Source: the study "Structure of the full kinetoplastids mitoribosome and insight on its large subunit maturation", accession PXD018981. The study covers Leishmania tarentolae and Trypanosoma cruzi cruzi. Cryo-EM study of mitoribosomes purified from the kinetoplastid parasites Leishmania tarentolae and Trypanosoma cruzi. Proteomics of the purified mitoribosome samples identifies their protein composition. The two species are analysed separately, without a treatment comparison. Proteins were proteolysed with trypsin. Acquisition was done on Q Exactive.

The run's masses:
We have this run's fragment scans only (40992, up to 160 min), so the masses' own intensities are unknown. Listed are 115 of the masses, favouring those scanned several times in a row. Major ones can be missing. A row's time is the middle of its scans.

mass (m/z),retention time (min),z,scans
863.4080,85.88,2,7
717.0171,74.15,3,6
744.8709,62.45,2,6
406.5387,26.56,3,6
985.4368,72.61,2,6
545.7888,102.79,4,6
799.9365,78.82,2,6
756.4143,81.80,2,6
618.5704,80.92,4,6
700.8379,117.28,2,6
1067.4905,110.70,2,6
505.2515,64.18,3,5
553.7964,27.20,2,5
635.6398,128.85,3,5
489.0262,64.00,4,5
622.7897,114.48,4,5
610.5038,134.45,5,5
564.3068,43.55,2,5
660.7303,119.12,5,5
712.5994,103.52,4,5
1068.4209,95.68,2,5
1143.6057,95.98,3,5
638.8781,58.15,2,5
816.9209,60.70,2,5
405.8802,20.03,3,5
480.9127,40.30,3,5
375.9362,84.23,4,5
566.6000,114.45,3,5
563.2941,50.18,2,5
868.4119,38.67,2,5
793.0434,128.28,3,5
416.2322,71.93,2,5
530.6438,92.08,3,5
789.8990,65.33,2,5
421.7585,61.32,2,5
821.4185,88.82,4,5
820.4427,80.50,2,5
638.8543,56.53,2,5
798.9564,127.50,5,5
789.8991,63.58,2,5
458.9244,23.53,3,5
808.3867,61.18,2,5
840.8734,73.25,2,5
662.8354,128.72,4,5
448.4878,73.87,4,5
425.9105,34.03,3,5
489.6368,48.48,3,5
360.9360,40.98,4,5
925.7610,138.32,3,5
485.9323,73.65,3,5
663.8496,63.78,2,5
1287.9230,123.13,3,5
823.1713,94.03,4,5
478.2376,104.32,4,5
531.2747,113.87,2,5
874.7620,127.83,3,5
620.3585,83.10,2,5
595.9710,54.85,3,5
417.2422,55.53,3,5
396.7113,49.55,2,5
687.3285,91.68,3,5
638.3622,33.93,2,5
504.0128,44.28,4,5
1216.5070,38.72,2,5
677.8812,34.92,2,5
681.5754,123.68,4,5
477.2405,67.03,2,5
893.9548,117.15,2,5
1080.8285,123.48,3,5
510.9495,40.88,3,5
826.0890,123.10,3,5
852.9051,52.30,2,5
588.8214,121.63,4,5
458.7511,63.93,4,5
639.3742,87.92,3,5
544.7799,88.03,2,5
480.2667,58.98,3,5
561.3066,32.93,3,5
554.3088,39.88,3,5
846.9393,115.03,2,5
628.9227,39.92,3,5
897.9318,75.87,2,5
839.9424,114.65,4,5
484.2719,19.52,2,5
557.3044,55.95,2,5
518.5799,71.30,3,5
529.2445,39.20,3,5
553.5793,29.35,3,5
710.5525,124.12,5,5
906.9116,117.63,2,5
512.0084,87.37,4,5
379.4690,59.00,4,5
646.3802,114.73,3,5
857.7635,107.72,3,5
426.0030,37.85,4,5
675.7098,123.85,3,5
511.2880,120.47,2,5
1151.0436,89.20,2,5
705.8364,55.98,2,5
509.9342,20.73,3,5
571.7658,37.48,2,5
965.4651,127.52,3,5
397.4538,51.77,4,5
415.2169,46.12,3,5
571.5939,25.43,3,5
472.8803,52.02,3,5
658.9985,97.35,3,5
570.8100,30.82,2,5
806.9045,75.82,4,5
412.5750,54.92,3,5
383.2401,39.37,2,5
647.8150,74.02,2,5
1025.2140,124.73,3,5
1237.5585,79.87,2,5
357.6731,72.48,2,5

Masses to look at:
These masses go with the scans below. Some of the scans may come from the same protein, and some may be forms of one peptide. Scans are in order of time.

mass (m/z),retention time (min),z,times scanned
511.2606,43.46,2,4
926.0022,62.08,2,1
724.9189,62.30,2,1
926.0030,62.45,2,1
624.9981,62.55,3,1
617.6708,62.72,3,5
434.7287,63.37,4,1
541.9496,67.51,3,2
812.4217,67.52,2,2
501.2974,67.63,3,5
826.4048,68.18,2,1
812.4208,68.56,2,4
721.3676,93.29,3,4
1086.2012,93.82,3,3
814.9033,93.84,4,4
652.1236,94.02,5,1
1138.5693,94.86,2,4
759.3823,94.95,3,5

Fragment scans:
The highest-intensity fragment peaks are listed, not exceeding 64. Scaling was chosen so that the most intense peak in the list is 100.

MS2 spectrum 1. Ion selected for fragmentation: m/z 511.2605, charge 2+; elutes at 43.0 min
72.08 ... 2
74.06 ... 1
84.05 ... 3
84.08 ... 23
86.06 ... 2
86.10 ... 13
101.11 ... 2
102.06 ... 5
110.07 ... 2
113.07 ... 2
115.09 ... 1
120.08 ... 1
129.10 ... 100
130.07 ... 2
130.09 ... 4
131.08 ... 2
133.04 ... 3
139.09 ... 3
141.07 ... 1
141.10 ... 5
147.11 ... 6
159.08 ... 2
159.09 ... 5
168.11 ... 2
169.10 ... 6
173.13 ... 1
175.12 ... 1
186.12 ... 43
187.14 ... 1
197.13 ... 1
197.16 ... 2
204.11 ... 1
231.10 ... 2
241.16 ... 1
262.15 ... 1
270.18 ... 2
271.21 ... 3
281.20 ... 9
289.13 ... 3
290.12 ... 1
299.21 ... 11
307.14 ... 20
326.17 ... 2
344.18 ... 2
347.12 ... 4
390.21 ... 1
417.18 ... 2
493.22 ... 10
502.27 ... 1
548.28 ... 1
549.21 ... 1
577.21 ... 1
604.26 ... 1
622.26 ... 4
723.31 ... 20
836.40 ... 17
Rank 1: GKITEWC[Carbamidomethyl]K (confidence 99%)
Protein: Dihydrolipoamide acetyltransferase component of pyruvate dehydrogenase complex (LtaPh_3627200, A0A640KUM4)
Interpreted peaks: 74.06 (T immonium); 84.05 (E-H2O immonium); 84.08 (K-NH3 immonium); 86.10 (L/I immonium); 101.11 (K immonium); 102.06 (E immonium); 129.10 (y1-H2O); 130.09 (y1-NH3); 133.04 (C(cam) immonium); 147.11 (y1); 159.09 (W immonium); 168.11 (b2-H2O); 169.10 (b2-NH3); 186.12 (b2); 231.10 (int. TE); 271.21 (a3); 281.20 (b3-H2O); 289.13 (y2-H2O); 290.12 (y2-NH3); 299.21 (b3); 307.14 (y2); 326.17 (int. ITE-H2O); 344.18 (int. ITE); 347.12 (int. WC[Carbamidomethyl]); 417.18 (int. TEW); 493.22 (y3); 604.26 (y4-H2O); 622.26 (y4); 723.31 (y5); 836.40 (y6)

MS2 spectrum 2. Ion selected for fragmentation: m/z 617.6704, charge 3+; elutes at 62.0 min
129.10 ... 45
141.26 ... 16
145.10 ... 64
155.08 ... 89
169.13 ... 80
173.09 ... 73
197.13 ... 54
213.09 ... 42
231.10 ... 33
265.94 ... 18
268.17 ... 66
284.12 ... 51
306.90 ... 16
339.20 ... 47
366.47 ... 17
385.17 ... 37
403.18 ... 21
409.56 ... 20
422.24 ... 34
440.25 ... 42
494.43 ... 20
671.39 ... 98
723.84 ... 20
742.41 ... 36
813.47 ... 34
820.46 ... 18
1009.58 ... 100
Rank 1: ATETPVAATPVAAPGDRVK (confidence 90%)
Protein: Dihydrolipoamide acetyltransferase component of pyruvate dehydrogenase complex (LtaPh_3627200, A0A640KUM4)
Interpreted peaks: 129.10 (y1-H2O); 145.10 (a2); 155.08 (b2-H2O); 169.13 (int. PV-CO); 173.09 (b2); 197.13 (int. PV); 213.09 (int. TE-H2O); 231.10 (int. TE); 268.17 (int. PVA); 284.12 (b3-H2O); 339.20 (int. PVAA); 385.17 (b4-H2O); 403.18 (b4); 440.25 (int. PVAAT); 671.39 (y6); 742.41 (y7); 813.47 (y8); 1009.58 (y10)

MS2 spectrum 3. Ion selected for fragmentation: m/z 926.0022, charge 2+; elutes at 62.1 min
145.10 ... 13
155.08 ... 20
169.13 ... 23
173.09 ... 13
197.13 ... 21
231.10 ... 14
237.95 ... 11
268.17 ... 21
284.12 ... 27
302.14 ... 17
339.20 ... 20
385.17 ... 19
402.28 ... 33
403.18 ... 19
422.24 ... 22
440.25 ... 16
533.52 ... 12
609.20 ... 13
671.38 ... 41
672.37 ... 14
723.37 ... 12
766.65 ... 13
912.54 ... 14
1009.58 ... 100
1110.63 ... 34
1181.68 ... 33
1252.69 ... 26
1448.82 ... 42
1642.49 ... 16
The same neutral mass as scan 2, at another charge and at about the same time. The peaks in common include scan 2's b2, b4, y6 and y10.
Rank 1: ATETPVAATPVAAPGDRVK (confidence 99%)
Protein: Dihydrolipoamide acetyltransferase component of pyruvate dehydrogenase complex (LtaPh_3627200, A0A640KUM4)
Interpreted peaks: 145.10 (a2); 155.08 (b2-H2O); 169.13 (int. PV-CO); 173.09 (b2); 197.13 (int. PV); 231.10 (int. TE); 268.17 (int. PVA); 284.12 (b3-H2O); 302.14 (b3); 339.20 (int. PVAA); 385.17 (b4-H2O); 402.28 (y3); 403.18 (b4); 671.38 (y6); 723.37 (b8-H2O); 912.54 (y9); 1009.58 (y10); 1110.63 (y11); 1181.68 (y12); 1252.69 (y13); 1448.82 (y15)

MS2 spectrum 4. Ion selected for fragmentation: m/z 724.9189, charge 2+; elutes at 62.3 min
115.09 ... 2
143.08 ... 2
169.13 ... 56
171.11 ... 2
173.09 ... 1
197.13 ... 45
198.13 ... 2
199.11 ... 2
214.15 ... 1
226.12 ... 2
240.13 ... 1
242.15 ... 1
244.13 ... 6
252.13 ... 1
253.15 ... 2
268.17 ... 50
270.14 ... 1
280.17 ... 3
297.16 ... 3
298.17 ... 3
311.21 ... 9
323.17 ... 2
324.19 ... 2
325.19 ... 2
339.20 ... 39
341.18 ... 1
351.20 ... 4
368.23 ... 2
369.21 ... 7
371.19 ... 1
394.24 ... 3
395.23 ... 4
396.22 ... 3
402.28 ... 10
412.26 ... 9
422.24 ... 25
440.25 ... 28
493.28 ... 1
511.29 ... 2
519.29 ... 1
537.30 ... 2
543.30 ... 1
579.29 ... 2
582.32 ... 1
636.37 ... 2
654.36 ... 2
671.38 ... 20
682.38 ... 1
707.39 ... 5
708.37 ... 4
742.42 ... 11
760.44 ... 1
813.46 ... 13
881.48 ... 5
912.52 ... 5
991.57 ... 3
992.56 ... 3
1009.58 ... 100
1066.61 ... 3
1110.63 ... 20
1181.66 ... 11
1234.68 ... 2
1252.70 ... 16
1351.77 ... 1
Against scan 2, this peptide measures about 402.17 Da lighter. Recurring here: that scan's y6, y7, y8 and y10.
Rank 1: PVAATPVAAPGDRVK (confidence 90%)
Protein: Dihydrolipoamide acetyltransferase component of pyruvate dehydrogenase complex (LtaPh_3627200, A0A640KUM4)
Interpreted peaks: 115.09 (int. AA-CO); 143.08 (int. AA); 169.13 (a2); 171.11 (int. VA); 173.09 (int. AT); 197.13 (b2); 199.11 (int. TP); 226.12 (int. APG); 240.13 (int. AAP); 242.15 (int. VAA); 244.13 (int. AAT); 252.13 (int. ATP-H2O); 268.17 (b3); 270.14 (int. ATP); 280.17 (int. TPV-H2O); 297.16 (int. AAPG); 298.17 (int. TPV); 311.21 (a4); 339.20 (b4); 341.18 (int. AATP); 369.21 (int. ATPV); 402.28 (y3); 412.26 (a5); 422.24 (b5-H2O); 440.25 (b5); 493.28 (int. PVAAPG); 519.29 (b6-H2O); 537.30 (b6); 636.37 (b7); 654.36 (y6-NH3); 671.38 (y6); 742.42 (y7); 760.44 (b9-H2O); 813.46 (y8); 912.52 (y9); 991.57 (y10-H2O); 992.56 (y10-NH3); 1009.58 (y10); 1110.63 (y11); 1181.66 (y12); 1234.68 (y13-H2O); 1252.70 (y13); 1351.77 (y14)

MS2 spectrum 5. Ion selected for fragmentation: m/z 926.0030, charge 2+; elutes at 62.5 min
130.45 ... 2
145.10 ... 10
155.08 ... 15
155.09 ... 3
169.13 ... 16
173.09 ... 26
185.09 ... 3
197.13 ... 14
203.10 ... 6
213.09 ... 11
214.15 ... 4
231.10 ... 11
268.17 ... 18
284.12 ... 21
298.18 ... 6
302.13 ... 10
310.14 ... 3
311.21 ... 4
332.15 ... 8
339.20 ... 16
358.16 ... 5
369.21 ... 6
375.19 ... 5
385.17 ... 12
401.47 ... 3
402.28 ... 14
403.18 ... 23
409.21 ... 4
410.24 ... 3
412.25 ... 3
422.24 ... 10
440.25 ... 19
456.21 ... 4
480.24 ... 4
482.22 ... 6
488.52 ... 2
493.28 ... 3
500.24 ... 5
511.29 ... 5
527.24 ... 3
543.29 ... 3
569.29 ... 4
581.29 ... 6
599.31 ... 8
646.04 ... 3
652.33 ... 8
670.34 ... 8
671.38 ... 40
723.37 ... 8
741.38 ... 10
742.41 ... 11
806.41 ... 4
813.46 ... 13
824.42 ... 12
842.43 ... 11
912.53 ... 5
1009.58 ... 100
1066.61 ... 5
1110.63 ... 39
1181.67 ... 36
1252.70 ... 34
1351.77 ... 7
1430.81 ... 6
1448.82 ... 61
The same precursor as scan 3 and at about the same time. The peaks in common include scan 3's y3, y6, y9, y10, y11, y12, y13 and y15.
Rank 1: ATETPVAATPVAAPGDRVK (confidence 99%)
Protein: Dihydrolipoamide acetyltransferase component of pyruvate dehydrogenase complex (LtaPh_3627200, A0A640KUM4)
Interpreted peaks: 145.10 (a2); 155.08 (b2-H2O); 169.13 (int. PV-CO); 173.09 (b2); 197.13 (int. PV); 203.10 (int. TE-CO); 213.09 (int. TE-H2O); 231.10 (int. TE); 268.17 (int. PVA); 284.12 (b3-H2O); 298.18 (int. TPV); 302.13 (b3); 332.15 (int. TET); 339.20 (int. PVAA); 369.21 (int. TPVA); 375.19 (a4); 385.17 (b4-H2O); 402.28 (y3); 403.18 (b4); 440.25 (int. PVAAT); 482.22 (b5-H2O); 493.28 (int. PVAAPG); 500.24 (b5); 581.29 (b6-H2O); 599.31 (b6); 652.33 (b7-H2O); 670.34 (b7); 671.38 (y6); 723.37 (b8-H2O); 741.38 (b8); 742.41 (y7); 813.46 (y8); 824.42 (b9-H2O); 842.43 (b9); 912.53 (y9); 1009.58 (y10); 1110.63 (y11); 1181.67 (y12); 1252.70 (y13); 1351.77 (y14); 1430.81 (y15-H2O); 1448.82 (y15)

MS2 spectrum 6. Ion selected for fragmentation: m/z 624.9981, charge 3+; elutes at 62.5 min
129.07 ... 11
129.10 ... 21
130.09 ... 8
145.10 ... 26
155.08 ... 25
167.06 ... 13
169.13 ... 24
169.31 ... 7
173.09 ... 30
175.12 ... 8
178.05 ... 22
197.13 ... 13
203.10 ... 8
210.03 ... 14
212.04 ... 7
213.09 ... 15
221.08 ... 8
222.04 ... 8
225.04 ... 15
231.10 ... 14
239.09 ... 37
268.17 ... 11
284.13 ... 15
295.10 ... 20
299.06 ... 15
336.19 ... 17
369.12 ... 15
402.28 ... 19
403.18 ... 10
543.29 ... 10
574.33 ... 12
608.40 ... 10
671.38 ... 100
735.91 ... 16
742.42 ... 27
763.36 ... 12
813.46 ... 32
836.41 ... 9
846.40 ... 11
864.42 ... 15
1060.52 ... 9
Rank 1: not identified

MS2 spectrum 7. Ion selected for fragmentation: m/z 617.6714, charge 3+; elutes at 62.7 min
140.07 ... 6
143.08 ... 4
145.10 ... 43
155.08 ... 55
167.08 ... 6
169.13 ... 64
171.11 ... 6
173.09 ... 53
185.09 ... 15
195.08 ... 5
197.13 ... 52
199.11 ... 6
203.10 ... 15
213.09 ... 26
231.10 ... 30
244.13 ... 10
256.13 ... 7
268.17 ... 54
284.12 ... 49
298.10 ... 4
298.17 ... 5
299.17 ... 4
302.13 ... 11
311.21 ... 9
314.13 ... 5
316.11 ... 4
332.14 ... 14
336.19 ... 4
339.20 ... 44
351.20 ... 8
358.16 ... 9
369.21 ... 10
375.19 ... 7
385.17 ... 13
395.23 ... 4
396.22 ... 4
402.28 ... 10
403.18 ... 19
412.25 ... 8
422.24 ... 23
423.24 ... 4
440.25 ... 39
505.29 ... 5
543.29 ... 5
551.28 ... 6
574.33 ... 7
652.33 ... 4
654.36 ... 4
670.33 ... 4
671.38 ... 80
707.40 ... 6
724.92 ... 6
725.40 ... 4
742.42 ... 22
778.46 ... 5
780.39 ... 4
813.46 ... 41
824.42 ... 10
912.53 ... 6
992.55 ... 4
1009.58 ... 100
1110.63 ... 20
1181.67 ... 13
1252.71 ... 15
Same neutral mass as scan 5, at another charge and at about the same time. The peaks in common include that scan's y6, y7, y8, y9, y10, y11, y12 and y13.
Rank 1: ATETPVAATPVAAPGDRVK (confidence 99%)
Protein: Dihydrolipoamide acetyltransferase component of pyruvate dehydrogenase complex (LtaPh_3627200, A0A640KUM4)
Interpreted peaks: 143.08 (int. AA); 145.10 (a2); 155.08 (b2-H2O); 169.13 (int. PV-CO); 171.11 (int. VA); 173.09 (b2); 197.13 (int. PV); 199.11 (int. TP); 203.10 (int. TE-CO); 213.09 (int. TE-H2O); 231.10 (int. TE); 244.13 (int. AAT); 268.17 (int. PVA); 284.12 (b3-H2O); 298.17 (int. TPV); 302.13 (b3); 314.13 (int. TET-H2O); 332.14 (int. TET); 336.19 (y6++); 339.20 (int. PVAA); 369.21 (int. TPVA); 375.19 (a4); 385.17 (b4-H2O); 402.28 (y3); 403.18 (b4); 440.25 (int. PVAAT); 505.29 (y10++); 574.33 (y5); 652.33 (b7-H2O); 654.36 (y6-NH3); 670.33 (b7); 671.38 (y6); 724.92 (y15++); 725.40 (y7-NH3); 742.42 (y7); 813.46 (y8); 824.42 (b9-H2O); 912.53 (y9); 992.55 (y10-NH3); 1009.58 (y10); 1110.63 (y11); 1181.67 (y12); 1252.71 (y13)

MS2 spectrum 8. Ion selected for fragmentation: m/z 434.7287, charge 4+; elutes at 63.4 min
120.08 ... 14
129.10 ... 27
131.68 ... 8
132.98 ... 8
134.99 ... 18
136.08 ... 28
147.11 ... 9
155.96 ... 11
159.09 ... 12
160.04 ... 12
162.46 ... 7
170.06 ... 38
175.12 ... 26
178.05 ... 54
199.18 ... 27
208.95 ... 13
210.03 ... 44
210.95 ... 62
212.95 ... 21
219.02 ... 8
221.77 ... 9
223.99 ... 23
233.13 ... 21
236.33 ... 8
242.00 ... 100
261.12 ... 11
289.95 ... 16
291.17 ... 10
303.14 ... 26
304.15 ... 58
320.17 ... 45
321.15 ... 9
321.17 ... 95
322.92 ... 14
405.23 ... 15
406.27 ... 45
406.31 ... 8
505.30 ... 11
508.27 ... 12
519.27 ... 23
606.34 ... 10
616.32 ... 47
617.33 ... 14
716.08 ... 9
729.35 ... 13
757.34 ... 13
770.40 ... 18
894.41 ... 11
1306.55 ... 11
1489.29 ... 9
Rank 1: unassigned

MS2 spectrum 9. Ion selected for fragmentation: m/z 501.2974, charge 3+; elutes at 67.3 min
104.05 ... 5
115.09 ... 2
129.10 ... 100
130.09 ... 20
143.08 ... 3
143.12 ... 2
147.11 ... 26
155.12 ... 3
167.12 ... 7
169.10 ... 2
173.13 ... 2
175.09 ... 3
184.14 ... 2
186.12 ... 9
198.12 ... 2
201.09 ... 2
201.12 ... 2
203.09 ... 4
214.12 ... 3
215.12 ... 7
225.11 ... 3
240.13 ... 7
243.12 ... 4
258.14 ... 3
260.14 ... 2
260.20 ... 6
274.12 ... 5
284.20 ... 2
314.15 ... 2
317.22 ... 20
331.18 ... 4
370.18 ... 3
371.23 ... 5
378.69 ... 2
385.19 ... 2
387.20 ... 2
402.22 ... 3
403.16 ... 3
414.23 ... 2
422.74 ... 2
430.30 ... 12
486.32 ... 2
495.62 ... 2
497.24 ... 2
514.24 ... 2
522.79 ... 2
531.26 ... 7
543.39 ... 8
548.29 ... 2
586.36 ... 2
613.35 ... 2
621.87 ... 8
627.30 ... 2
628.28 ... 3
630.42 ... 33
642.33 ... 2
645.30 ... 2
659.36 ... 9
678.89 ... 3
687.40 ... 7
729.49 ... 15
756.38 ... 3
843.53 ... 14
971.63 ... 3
Rank 1: KMAAEKNVSLIGIK (confidence 99%)
Protein: Dihydrolipoamide acetyltransferase component of pyruvate dehydrogenase complex (LtaPh_3627200, A0A640KUM4)
Interpreted peaks: 104.05 (M immonium); 115.09 (int. AA-CO); 129.10 (y1-H2O); 130.09 (y1-NH3); 143.08 (int. AA); 147.11 (y1); 173.13 (int. SL-CO); 175.09 (int. MA-CO); 186.12 (int. NV-CO); 201.09 (int. AE); 201.12 (int. SL); 203.09 (int. MA); 214.12 (int. NV); 240.13 (int. EK-H2O); 243.12 (b2-NH3); 258.14 (int. EK); 260.14 (b2); 260.20 (y2); 274.12 (int. MAA); 284.20 (int. LIG); 314.15 (b3-NH3); 317.22 (y3); 331.18 (b3); 371.23 (int. SLIG); 378.69 (b7-NH3++); 385.19 (b4-NH3); 387.20 (b7++); 402.22 (b4); 403.16 (int. MAAE); 430.30 (y4); 486.32 (y9++); 495.62 (p-NH3+++); 531.26 (b5); 543.39 (y5); 586.36 (y11++); 621.87 (y12++); 630.42 (y6); 642.33 (b6-NH3); 659.36 (b6); 678.89 (y13-NH3++); 687.40 (y13++); 729.49 (y7); 756.38 (b7-NH3); 843.53 (y8); 971.63 (y9)

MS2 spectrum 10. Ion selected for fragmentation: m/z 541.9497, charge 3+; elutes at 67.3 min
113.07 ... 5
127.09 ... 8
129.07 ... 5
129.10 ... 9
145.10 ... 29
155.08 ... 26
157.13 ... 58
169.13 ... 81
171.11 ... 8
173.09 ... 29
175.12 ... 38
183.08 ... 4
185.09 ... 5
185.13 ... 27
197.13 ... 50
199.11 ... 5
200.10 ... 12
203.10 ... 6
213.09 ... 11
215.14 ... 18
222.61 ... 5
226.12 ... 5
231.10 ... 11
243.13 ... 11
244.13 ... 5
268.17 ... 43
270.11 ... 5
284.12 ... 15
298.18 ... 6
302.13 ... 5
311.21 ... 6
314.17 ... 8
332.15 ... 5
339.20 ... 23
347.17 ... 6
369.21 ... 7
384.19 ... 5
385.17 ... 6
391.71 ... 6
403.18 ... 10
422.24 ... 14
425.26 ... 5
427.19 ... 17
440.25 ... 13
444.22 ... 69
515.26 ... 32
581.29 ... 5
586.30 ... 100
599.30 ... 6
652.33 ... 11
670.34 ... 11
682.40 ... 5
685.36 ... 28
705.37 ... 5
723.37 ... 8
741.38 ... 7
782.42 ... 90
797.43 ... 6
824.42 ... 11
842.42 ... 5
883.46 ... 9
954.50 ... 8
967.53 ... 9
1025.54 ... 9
Relative to scan 2, this peptide measures about 227.16 Da lighter. The peaks in common include scan 2's b2 and b4. Shifted by that mass: that scan's y6 to 444.22 (y4 here), y7 to 515.26 (y5 here), y8 to 586.30 (y6 here), y10 to 782.42 (y8 here).
Rank 1: ATETPVAATPVAAPGDR (confidence 99%)
Protein: Dihydrolipoamide acetyltransferase component of pyruvate dehydrogenase complex (LtaPh_3627200, A0A640KUM4)
Interpreted peaks: 145.10 (a2); 155.08 (b2-H2O); 169.13 (int. PV-CO); 171.11 (int. VA); 173.09 (b2); 175.12 (y1); 197.13 (int. PV); 199.11 (int. TP); 203.10 (int. TE-CO); 213.09 (int. TE-H2O); 222.61 (y4++); 226.12 (int. APG); 231.10 (int. TE); 244.13 (int. AAT); 268.17 (int. PVA); 270.11 (int. PGD); 284.12 (b3-H2O); 298.18 (int. TPV); 302.13 (b3); 332.15 (int. TET); 339.20 (int. PVAA); 347.17 (y3); 369.21 (int. TPVA); 385.17 (b4-H2O); 391.71 (y8++); 403.18 (b4); 427.19 (y4-NH3); 440.25 (int. PVAAT); 444.22 (y4); 515.26 (y5); 581.29 (b6-H2O); 586.30 (y6); 599.30 (b6); 652.33 (b7-H2O); 670.34 (b7); 685.36 (y7); 723.37 (b8-H2O); 741.38 (b8); 782.42 (y8); 824.42 (b9-H2O); 842.42 (b9); 883.46 (y9); 954.50 (y10); 1025.54 (y11)
Probable second peptide in the scan: ALELAQQGAEGKGLDKEHLR/4 at m/z 541.54, with 185.13 (b2); 314.17 (b3); 425.26 (y3); 682.40 (y5); 797.43 (y6); 967.53 (y8)

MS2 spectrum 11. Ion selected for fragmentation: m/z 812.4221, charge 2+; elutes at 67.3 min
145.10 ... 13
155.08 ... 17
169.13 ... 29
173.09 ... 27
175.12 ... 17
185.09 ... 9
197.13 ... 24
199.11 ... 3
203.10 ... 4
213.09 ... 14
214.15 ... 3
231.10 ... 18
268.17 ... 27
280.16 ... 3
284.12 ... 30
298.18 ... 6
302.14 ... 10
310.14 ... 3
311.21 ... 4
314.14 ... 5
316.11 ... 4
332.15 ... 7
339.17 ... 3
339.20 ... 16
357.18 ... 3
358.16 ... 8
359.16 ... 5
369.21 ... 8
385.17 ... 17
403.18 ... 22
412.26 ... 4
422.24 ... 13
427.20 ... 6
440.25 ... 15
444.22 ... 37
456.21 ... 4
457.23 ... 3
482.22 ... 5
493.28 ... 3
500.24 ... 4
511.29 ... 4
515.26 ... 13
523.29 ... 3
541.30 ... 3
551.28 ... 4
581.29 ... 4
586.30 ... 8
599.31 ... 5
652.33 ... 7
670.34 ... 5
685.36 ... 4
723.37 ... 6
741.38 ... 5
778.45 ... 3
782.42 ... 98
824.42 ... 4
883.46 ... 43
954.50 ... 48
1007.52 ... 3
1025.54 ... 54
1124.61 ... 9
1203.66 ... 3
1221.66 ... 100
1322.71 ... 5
The same neutral mass as scan 10, at another charge and at about the same time. Shared peaks include that scan's y4, y5, y6, y7, y8, y9, y10 and y11.
Rank 1: ATETPVAATPVAAPGDR (confidence 99%)
Protein: Dihydrolipoamide acetyltransferase component of pyruvate dehydrogenase complex (LtaPh_3627200, A0A640KUM4)
Interpreted peaks: 145.10 (a2); 155.08 (b2-H2O); 169.13 (int. PV-CO); 173.09 (b2); 175.12 (y1); 197.13 (int. PV); 199.11 (int. TP); 203.10 (int. TE-CO); 213.09 (int. TE-H2O); 231.10 (int. TE); 268.17 (int. PVA); 280.16 (int. TPV-H2O); 284.12 (b3-H2O); 298.18 (int. TPV); 302.14 (b3); 314.14 (int. TET-H2O); 332.15 (int. TET); 339.20 (int. PVAA); 369.21 (int. TPVA); 385.17 (b4-H2O); 403.18 (b4); 427.20 (y4-NH3); 440.25 (int. PVAAT); 444.22 (y4); 482.22 (b5-H2O); 493.28 (int. PVAAPG); 500.24 (b5); 515.26 (y5); 581.29 (b6-H2O); 586.30 (y6); 599.31 (b6); 652.33 (b7-H2O); 670.34 (b7); 685.36 (y7); 723.37 (b8-H2O); 741.38 (b8); 782.42 (y8); 824.42 (b9-H2O); 883.46 (y9); 954.50 (y10); 1007.52 (y11-H2O); 1025.54 (y11); 1124.61 (y12); 1203.66 (y13-H2O); 1221.66 (y13); 1322.71 (y14)

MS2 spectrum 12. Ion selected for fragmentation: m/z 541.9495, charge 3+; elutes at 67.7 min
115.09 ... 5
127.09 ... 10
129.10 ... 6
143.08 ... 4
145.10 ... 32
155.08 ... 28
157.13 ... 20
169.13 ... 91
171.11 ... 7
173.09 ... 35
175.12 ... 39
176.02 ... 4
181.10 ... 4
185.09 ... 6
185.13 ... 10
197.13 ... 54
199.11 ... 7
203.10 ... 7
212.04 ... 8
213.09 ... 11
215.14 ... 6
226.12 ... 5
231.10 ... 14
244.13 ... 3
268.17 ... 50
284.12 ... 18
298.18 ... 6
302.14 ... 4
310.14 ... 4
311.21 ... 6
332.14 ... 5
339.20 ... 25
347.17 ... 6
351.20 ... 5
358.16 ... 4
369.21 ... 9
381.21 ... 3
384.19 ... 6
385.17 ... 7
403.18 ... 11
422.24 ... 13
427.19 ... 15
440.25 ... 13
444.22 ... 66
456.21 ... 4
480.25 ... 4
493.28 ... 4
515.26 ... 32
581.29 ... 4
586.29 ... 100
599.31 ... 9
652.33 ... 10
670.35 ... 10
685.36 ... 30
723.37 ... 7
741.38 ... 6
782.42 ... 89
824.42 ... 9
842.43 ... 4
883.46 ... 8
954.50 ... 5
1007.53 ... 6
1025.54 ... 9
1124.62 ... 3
The same precursor as scan 10 and at about the same time. Shared peaks include scan 10's y4, y5, y6, y7, y8, y9, y10 and y11.
Rank 1: ATETPVAATPVAAPGDR (confidence 99%)
Protein: Dihydrolipoamide acetyltransferase component of pyruvate dehydrogenase complex (LtaPh_3627200, A0A640KUM4)
Interpreted peaks: 115.09 (int. AA-CO); 143.08 (int. AA); 145.10 (a2); 155.08 (b2-H2O); 169.13 (int. PV-CO); 171.11 (int. VA); 173.09 (b2); 175.12 (y1); 181.10 (int. TP-H2O); 197.13 (int. PV); 199.11 (int. TP); 203.10 (int. TE-CO); 213.09 (int. TE-H2O); 226.12 (int. APG); 231.10 (int. TE); 244.13 (int. AAT); 268.17 (int. PVA); 284.12 (b3-H2O); 298.18 (int. TPV); 302.14 (b3); 332.14 (int. TET); 339.20 (int. PVAA); 347.17 (y3); 369.21 (int. TPVA); 385.17 (b4-H2O); 403.18 (b4); 427.19 (y4-NH3); 440.25 (int. PVAAT); 444.22 (y4); 493.28 (int. PVAAPG); 515.26 (y5); 581.29 (b6-H2O); 586.29 (y6); 599.31 (b6); 652.33 (b7-H2O); 670.35 (b7); 685.36 (y7); 723.37 (b8-H2O); 741.38 (b8); 782.42 (y8); 824.42 (b9-H2O); 842.43 (b9); 883.46 (y9); 954.50 (y10); 1007.53 (y11-H2O); 1025.54 (y11)

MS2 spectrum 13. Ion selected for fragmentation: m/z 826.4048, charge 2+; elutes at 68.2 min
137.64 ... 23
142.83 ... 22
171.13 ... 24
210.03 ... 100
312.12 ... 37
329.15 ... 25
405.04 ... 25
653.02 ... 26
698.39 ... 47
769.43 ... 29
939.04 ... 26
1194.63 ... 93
Rank 1: [Acetyl]-ADTQPAQEAPAAGVQR (confidence 60%) / something else (confidence 40%)
Protein: Small ribosomal subunit protein uS5 (LtaPh_1900300, A0A640KFD5), if the peptide is right
Interpreted peaks: 312.12 (b3-H2O); 329.15 (int. AQE); 698.39 (y7); 769.43 (y8); 1194.63 (y12)

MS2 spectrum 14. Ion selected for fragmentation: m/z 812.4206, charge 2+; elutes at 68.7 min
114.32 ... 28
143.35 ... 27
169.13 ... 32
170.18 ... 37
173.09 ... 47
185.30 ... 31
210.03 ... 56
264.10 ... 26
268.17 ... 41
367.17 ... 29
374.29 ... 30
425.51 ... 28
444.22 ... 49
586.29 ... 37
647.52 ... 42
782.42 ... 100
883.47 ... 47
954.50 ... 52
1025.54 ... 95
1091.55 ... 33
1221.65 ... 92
The same neutral mass as scan 12, in a different charge state. Shared peaks include that scan's b2, y4, y6, y8, y9, y10 and y11.
Rank 1: ATETPVAATPVAAPGDR (confidence 99%)
Protein: Dihydrolipoamide acetyltransferase component of pyruvate dehydrogenase complex (LtaPh_3627200, A0A640KUM4)
Interpreted peaks: 173.09 (b2); 268.17 (int. PVA); 444.22 (y4); 586.29 (y6); 782.42 (y8); 883.47 (y9); 954.50 (y10); 1025.54 (y11); 1221.65 (y13)

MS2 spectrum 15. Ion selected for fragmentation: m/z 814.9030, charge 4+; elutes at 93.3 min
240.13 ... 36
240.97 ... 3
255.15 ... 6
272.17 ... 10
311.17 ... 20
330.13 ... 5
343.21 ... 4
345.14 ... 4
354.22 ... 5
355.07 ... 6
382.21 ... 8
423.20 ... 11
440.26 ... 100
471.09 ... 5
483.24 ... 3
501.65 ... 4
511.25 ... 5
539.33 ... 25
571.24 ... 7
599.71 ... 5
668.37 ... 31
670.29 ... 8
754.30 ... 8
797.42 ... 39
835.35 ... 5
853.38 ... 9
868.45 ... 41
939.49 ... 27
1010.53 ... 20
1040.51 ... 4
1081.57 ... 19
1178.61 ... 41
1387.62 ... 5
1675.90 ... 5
Rank 1: EGVHSDEVKNWKPETENVPAAAAEEVPAPR (confidence 90%)
Protein: Dihydrolipoamide acetyltransferase component of pyruvate dehydrogenase complex (LtaPh_3627200, A0A640KUM4)
Interpreted peaks: 240.13 (int. PAA); 255.15 (y2-NH3); 272.17 (y2); 311.17 (int. NVP); 343.21 (y3); 345.14 (int. TEN); 382.21 (int. NVPA); 423.20 (b4); 440.26 (y4); 511.25 (int. PAAAAE); 539.33 (y5); 571.24 (int. PETEN); 668.37 (y6); 754.30 (b7); 797.42 (y7); 835.35 (b8-H2O); 853.38 (b8); 868.45 (y8); 939.49 (y9); 1010.53 (y10); 1081.57 (y11); 1178.61 (y12)

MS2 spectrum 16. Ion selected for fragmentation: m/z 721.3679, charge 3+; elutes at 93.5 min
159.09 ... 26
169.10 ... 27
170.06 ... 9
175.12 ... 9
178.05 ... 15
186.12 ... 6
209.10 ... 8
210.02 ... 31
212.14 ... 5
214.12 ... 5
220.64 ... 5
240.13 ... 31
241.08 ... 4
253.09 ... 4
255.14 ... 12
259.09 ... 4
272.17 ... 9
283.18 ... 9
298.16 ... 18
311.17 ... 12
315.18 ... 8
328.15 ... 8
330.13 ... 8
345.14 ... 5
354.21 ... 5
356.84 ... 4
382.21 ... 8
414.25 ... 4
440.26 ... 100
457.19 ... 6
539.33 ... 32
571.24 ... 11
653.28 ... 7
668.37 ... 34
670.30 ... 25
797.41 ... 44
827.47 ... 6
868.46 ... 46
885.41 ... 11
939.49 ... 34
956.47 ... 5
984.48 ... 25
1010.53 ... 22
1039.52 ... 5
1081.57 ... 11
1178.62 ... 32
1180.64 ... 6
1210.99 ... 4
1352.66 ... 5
Compared with scan 15, the neutral mass is about 1094.50 Da lighter. Recurring here: scan 15's y5, y6, y7, y8, y9, y10, y11 and y12.
Rank 1: WKPETENVPAAAAEEVPAPR (confidence 99%)
Protein: Dihydrolipoamide acetyltransferase component of pyruvate dehydrogenase complex (LtaPh_3627200, A0A640KUM4)
Interpreted peaks: 159.09 (W immonium); 169.10 (int. PA); 175.12 (y1); 186.12 (int. NV-CO); 214.12 (int. NV); 220.64 (y4++); 240.13 (int. PAA); 241.08 (int. EE-H2O); 255.14 (y2-NH3); 259.09 (int. EE); 272.17 (y2); 298.16 (b2-NH3); 311.17 (int. NVP); 315.18 (b2); 328.15 (int. PET); 330.13 (int. AEE); 345.14 (int. TEN); 382.21 (int. NVPA); 440.26 (y4); 457.19 (int. PETE); 539.33 (y5); 571.24 (int. PETEN); 668.37 (y6); 670.30 (int. PETENV); 797.41 (y7); 868.46 (y8); 885.41 (b7); 939.49 (y9); 984.48 (b8); 1010.53 (y10); 1081.57 (y11); 1178.62 (y12)

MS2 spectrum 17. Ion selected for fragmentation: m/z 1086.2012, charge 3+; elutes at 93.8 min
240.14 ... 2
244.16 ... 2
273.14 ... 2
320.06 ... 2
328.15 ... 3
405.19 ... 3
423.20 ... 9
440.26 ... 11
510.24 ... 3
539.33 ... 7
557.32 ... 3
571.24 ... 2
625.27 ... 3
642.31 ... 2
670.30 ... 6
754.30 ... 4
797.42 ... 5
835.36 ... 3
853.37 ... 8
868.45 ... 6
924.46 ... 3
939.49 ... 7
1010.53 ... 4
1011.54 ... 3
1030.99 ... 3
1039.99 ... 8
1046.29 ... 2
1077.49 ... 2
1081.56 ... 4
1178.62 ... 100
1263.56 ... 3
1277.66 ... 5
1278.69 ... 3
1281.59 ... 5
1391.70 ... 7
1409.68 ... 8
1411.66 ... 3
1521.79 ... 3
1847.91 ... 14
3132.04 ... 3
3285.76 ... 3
The same neutral mass as scan 15, at another charge. Recurring here: scan 15's y4, y5, y7, y8, y9, y10, y11 and y12.
Rank 1: EGVHSDEVKNWKPETENVPAAAAEEVPAPR (confidence 99%)
Protein: Dihydrolipoamide acetyltransferase component of pyruvate dehydrogenase complex (LtaPh_3627200, A0A640KUM4)
Interpreted peaks: 240.14 (int. PAA); 328.15 (int. PET); 405.19 (b4-H2O); 423.20 (b4); 440.26 (y4); 510.24 (b5); 539.33 (y5); 557.32 (int. KNWK); 571.24 (int. PETEN); 625.27 (b6); 670.30 (int. PETENV); 754.30 (b7); 797.42 (y7); 835.36 (b8-H2O); 853.37 (b8); 868.45 (y8); 924.46 (y18++); 939.49 (y9); 1010.53 (y10); 1030.99 (b18-H2O++); 1039.99 (b18++); 1077.49 (b10-H2O); 1081.56 (y11); 1178.62 (y12); 1263.56 (b11-H2O); 1281.59 (b11); 1409.68 (b12); 1847.91 (y18)

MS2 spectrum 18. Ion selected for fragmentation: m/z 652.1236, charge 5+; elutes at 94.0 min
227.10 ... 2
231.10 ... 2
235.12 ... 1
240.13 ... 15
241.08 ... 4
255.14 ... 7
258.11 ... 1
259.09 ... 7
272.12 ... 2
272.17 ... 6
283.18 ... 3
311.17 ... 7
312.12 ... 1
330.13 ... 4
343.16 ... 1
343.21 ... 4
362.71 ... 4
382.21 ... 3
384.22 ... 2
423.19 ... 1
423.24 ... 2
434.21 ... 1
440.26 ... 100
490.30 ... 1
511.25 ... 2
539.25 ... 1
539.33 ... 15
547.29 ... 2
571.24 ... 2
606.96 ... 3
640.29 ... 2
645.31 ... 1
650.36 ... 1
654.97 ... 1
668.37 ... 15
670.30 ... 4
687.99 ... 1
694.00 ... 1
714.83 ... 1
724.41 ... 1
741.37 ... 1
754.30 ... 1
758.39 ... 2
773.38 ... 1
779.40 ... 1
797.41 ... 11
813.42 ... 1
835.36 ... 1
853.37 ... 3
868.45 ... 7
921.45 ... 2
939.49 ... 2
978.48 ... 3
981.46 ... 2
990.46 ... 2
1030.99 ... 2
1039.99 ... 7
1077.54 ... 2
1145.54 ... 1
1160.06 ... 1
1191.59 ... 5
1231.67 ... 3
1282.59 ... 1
The same neutral mass as scan 17, in a different charge state and at about the same time. The peaks in common include scan 17's b7, b8, b18++, y4, y5, y7, y8 and y9.
Rank 1: EGVHSDEVKNWKPETENVPAAAAEEVPAPR (confidence 90%)
Protein: Dihydrolipoamide acetyltransferase component of pyruvate dehydrogenase complex (LtaPh_3627200, A0A640KUM4)
Interpreted peaks: 227.10 (int. PE); 231.10 (int. ET); 240.13 (int. PAA); 241.08 (int. EE-H2O); 255.14 (y2-NH3); 259.09 (int. EE); 272.12 (int. AAE); 272.17 (y2); 311.17 (int. NVP); 312.12 (int. AEE-H2O); 330.13 (int. AEE); 343.16 (int. ENV); 343.21 (y3); 382.21 (int. NVPA); 423.24 (y4-NH3); 440.26 (y4); 511.25 (int. PAAAAE); 539.25 (b10-H2O++); 539.33 (y5); 571.24 (int. PETEN); 650.36 (y6-H2O); 668.37 (y6); 670.30 (int. PETENV); 754.30 (b7); 773.38 (b21+++); 779.40 (y7-H2O); 797.41 (y7); 835.36 (b8-H2O); 853.37 (b8); 868.45 (y8); 939.49 (y9); 981.46 (b9); 990.46 (b17++); 1030.99 (b18-H2O++); 1039.99 (b18++)

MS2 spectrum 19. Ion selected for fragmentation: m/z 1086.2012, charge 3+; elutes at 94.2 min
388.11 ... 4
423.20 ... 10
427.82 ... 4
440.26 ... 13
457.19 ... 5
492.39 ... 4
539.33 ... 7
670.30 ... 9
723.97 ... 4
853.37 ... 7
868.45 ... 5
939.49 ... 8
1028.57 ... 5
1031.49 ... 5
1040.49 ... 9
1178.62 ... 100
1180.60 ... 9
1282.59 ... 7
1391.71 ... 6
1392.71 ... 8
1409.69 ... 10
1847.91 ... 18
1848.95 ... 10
Same precursor as scan 17 and at about the same time. Recurring here: scan 17's b8, b12, y4, y5, y8, y9, y12 and y18.
Rank 1: EGVHSDEVKNWKPETENVPAAAAEEVPAPR (confidence 90%)
Protein: Dihydrolipoamide acetyltransferase component of pyruvate dehydrogenase complex (LtaPh_3627200, A0A640KUM4)
Interpreted peaks: 423.20 (b4); 440.26 (y4); 457.19 (int. PETE); 539.33 (y5); 670.30 (int. PETENV); 853.37 (b8); 868.45 (y8); 939.49 (y9); 1031.49 (b18-NH3++); 1178.62 (y12); 1391.71 (y14); 1392.71 (y14 iso1); 1409.69 (b12); 1847.91 (y18)

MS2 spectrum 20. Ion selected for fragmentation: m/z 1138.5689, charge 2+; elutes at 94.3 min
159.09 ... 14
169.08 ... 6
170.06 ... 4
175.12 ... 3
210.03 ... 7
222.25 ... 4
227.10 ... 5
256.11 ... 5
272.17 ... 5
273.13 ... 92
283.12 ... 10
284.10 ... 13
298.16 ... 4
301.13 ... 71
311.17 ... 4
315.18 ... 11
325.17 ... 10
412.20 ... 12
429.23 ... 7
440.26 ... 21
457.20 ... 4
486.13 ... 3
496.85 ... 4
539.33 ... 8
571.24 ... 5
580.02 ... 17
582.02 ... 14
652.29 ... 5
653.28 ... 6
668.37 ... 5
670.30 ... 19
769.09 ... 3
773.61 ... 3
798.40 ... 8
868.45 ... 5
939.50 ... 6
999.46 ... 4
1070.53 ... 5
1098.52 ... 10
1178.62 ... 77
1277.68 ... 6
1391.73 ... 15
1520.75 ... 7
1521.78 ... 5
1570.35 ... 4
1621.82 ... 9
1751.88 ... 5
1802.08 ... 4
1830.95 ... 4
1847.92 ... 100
Relative to scan 16, this peptide measures about 114.04 Da heavier. The peaks in common include scan 16's y1, y2, y4, y5, y6, y8, y9 and y12. Moved by the same mass: that scan's b2 to 429.23 (b3 here), b7 to 999.46 (b8 here), b8 to 1098.52 (b9 here).
Rank 1: NWKPETENVPAAAAEEVPAPR (confidence 99%)
Protein: Dihydrolipoamide acetyltransferase component of pyruvate dehydrogenase complex (LtaPh_3627200, A0A640KUM4)
Interpreted peaks: 159.09 (W immonium); 175.12 (y1); 227.10 (int. PE); 272.17 (y2); 273.13 (a2); 283.12 (b2-H2O); 284.10 (b2-NH3); 301.13 (b2); 311.17 (int. NVP); 315.18 (int. WK); 412.20 (b3-NH3); 429.23 (b3); 440.26 (y4); 457.20 (int. PETE); 539.33 (y5); 571.24 (int. PETEN); 668.37 (y6); 670.30 (int. PETENV); 868.45 (y8); 939.50 (y9); 999.46 (b8); 1070.53 (a9); 1098.52 (b9); 1178.62 (y12); 1277.68 (y13); 1391.73 (y14); 1621.82 (y16); 1847.92 (y18)

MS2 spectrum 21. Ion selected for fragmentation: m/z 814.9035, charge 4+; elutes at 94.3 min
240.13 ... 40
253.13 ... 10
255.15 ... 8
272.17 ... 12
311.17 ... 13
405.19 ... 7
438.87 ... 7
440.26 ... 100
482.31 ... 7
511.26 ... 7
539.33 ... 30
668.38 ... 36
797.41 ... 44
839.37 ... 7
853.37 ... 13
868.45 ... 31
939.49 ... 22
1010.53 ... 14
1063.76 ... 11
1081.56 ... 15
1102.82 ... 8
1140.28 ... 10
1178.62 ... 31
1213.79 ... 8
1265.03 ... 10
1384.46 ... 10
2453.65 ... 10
The same precursor as scan 15. Recurring here: that scan's y5, y6, y7, y8, y9, y10, y11 and y12.
Rank 1: EGVHSDEVKNWKPETENVPAAAAEEVPAPR (confidence 90%)
Protein: Dihydrolipoamide acetyltransferase component of pyruvate dehydrogenase complex (LtaPh_3627200, A0A640KUM4)
Interpreted peaks: 240.13 (int. PAA); 255.15 (y2-NH3); 272.17 (y2); 311.17 (int. NVP); 440.26 (y4); 539.33 (y5); 668.38 (y6); 797.41 (y7); 853.37 (b8); 868.45 (y8); 939.49 (y9); 1010.53 (y10); 1081.56 (y11); 1178.62 (y12)

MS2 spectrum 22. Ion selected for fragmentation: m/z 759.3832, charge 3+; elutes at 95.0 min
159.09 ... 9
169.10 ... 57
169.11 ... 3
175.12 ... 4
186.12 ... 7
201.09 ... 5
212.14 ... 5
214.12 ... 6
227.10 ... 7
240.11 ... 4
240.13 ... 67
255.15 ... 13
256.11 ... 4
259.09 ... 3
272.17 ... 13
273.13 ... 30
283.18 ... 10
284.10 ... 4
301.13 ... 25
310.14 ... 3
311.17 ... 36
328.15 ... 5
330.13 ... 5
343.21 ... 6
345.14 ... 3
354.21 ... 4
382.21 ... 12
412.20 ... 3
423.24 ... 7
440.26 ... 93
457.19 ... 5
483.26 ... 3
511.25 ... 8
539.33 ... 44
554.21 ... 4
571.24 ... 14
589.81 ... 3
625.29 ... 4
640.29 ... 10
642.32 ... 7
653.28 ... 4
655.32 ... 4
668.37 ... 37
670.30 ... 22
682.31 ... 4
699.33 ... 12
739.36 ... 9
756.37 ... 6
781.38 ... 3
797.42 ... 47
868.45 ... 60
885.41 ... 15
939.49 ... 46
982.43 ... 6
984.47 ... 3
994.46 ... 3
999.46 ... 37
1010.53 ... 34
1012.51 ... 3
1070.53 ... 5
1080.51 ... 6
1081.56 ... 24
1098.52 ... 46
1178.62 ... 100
The same neutral mass as scan 20, at another charge. Recurring here: scan 20's y1, y2, y4, y5, y6, y8, y9 and y12.
Rank 1: NWKPETENVPAAAAEEVPAPR (confidence 99%)
Protein: Dihydrolipoamide acetyltransferase component of pyruvate dehydrogenase complex (LtaPh_3627200, A0A640KUM4)
Interpreted peaks: 159.09 (W immonium); 169.10 (int. PA); 175.12 (y1); 186.12 (int. NV-CO); 201.09 (int. AE); 214.12 (int. NV); 227.10 (int. PE); 240.13 (int. PAA); 255.15 (y2-NH3); 259.09 (int. EE); 272.17 (y2); 273.13 (a2); 284.10 (b2-NH3); 301.13 (b2); 310.14 (int. PET-H2O); 311.17 (int. NVP); 328.15 (int. PET); 330.13 (int. AEE); 343.21 (y3); 345.14 (int. TEN); 382.21 (int. NVPA); 412.20 (b3-NH3); 423.24 (y4-NH3); 440.26 (y4); 457.19 (int. PETE); 511.25 (int. PAAAAE); 539.33 (y5); 571.24 (int. PETEN); 589.81 (y12++); 625.29 (b11-NH3++); 655.32 (b5); 668.37 (y6); 670.30 (int. PETENV); 756.37 (b6); 797.42 (y7); 868.45 (y8); 885.41 (b7); 939.49 (y9); 982.43 (b8-NH3); 999.46 (b8); 1010.53 (y10); 1070.53 (a9); 1080.51 (b9-H2O); 1081.56 (y11); 1098.52 (b9); 1178.62 (y12)

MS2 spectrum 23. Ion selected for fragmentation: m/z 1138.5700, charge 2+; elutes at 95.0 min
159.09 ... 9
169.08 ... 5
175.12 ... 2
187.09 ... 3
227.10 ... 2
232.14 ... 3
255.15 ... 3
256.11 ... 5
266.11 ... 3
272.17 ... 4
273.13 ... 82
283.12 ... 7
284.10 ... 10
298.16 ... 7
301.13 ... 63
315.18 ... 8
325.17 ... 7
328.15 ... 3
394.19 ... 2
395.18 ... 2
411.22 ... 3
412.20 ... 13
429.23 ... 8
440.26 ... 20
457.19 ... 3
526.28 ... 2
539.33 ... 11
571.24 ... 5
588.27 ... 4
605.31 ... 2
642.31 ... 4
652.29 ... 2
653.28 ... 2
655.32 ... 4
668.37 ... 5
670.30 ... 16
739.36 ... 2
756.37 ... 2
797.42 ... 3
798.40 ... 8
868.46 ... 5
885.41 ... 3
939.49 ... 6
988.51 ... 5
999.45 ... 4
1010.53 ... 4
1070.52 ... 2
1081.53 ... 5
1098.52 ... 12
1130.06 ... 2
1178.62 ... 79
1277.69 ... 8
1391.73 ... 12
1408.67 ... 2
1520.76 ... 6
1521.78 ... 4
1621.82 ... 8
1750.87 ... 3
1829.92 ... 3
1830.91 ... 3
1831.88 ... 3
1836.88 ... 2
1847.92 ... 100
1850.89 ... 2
Same precursor as scan 20. The peaks in common include that scan's y6, y8, y9, y12, y13, y14, y16 and y18.
Rank 1: NWKPETENVPAAAAEEVPAPR (confidence 99%)
Protein: Dihydrolipoamide acetyltransferase component of pyruvate dehydrogenase complex (LtaPh_3627200, A0A640KUM4)
Interpreted peaks: 159.09 (W immonium); 175.12 (y1); 227.10 (int. PE); 255.15 (y2-NH3); 272.17 (y2); 273.13 (a2); 283.12 (b2-H2O); 284.10 (b2-NH3); 301.13 (b2); 315.18 (int. WK); 328.15 (int. PET); 411.22 (b3-H2O); 412.20 (b3-NH3); 429.23 (b3); 440.26 (y4); 457.19 (int. PETE); 526.28 (b4); 539.33 (y5); 571.24 (int. PETEN); 655.32 (b5); 668.37 (y6); 670.30 (int. PETENV); 756.37 (b6); 797.42 (y7); 868.46 (y8); 885.41 (b7); 939.49 (y9); 988.51 (y19++); 999.45 (b8); 1010.53 (y10); 1070.52 (a9); 1098.52 (b9); 1130.06 (p-NH3++); 1178.62 (y12); 1277.69 (y13); 1391.73 (y14); 1520.76 (y15); 1621.82 (y16); 1750.87 (y17); 1829.92 (y18-H2O); 1830.91 (y18-H2O iso1); 1836.88 (b17); 1847.92 (y18)

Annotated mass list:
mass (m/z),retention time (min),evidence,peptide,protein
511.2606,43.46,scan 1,GKITEWC[Carbamidomethyl]K,Dihydrolipoamide acetyltransferase component of pyruvate dehydrogenase complex (A0A640KUM4)
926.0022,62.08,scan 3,ATETPVAATPVAAPGDRVK,Dihydrolipoamide acetyltransferase component of pyruvate dehydrogenase complex (A0A640KUM4)
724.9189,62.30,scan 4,PVAATPVAAPGDRVK,Dihydrolipoamide acetyltransferase component of pyruvate dehydrogenase complex (A0A640KUM4)
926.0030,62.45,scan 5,ATETPVAATPVAAPGDRVK,Dihydrolipoamide acetyltransferase component of pyruvate dehydrogenase complex (A0A640KUM4)
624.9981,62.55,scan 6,not assigned,-
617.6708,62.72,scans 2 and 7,ATETPVAATPVAAPGDRVK,Dihydrolipoamide acetyltransferase component of pyruvate dehydrogenase complex (A0A640KUM4)
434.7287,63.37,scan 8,not assigned,-
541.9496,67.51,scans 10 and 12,ATETPVAATPVAAPGDR,Dihydrolipoamide acetyltransferase component of pyruvate dehydrogenase complex (A0A640KUM4)
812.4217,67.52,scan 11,ATETPVAATPVAAPGDR,Dihydrolipoamide acetyltransferase component of pyruvate dehydrogenase complex (A0A640KUM4)
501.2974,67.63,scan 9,KMAAEKNVSLIGIK,Dihydrolipoamide acetyltransferase component of pyruvate dehydrogenase complex (A0A640KUM4)
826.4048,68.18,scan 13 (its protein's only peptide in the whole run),[Acetyl]-ADTQPAQEAPAAGVQR (uncertain),"Small ribosomal subunit protein uS5 (A0A640KFD5), if the peptide is right (rests on one peptide)"
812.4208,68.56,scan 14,ATETPVAATPVAAPGDR,Dihydrolipoamide acetyltransferase component of pyruvate dehydrogenase complex (A0A640KUM4)
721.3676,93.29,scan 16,WKPETENVPAAAAEEVPAPR,Dihydrolipoamide acetyltransferase component of pyruvate dehydrogenase complex (A0A640KUM4)
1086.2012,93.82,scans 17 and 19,EGVHSDEVKNWKPETENVPAAAAEEVPAPR,Dihydrolipoamide acetyltransferase component of pyruvate dehydrogenase complex (A0A640KUM4)
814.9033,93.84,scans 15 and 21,EGVHSDEVKNWKPETENVPAAAAEEVPAPR,Dihydrolipoamide acetyltransferase component of pyruvate dehydrogenase complex (A0A640KUM4)
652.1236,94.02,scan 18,EGVHSDEVKNWKPETENVPAAAAEEVPAPR,Dihydrolipoamide acetyltransferase component of pyruvate dehydrogenase complex (A0A640KUM4)
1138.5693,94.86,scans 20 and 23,NWKPETENVPAAAAEEVPAPR,Dihydrolipoamide acetyltransferase component of pyruvate dehydrogenase complex (A0A640KUM4)
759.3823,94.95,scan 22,NWKPETENVPAAAAEEVPAPR,Dihydrolipoamide acetyltransferase component of pyruvate dehydrogenase complex (A0A640KUM4)

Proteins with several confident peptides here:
- Scans 1, 2, 3, 4, 5, 7, 9, 10, 11, 12, 14, 15, 16, 17, 18, 19, 20, 21, 22 and 23: 8 peptides of Dihydrolipoamide acetyltransferase component of pyruvate dehydrogenase complex (LtaPh_3627200, A0A640KUM4). These scans cover residues 36-43, 101-149 and 156-169 of its 463 residues.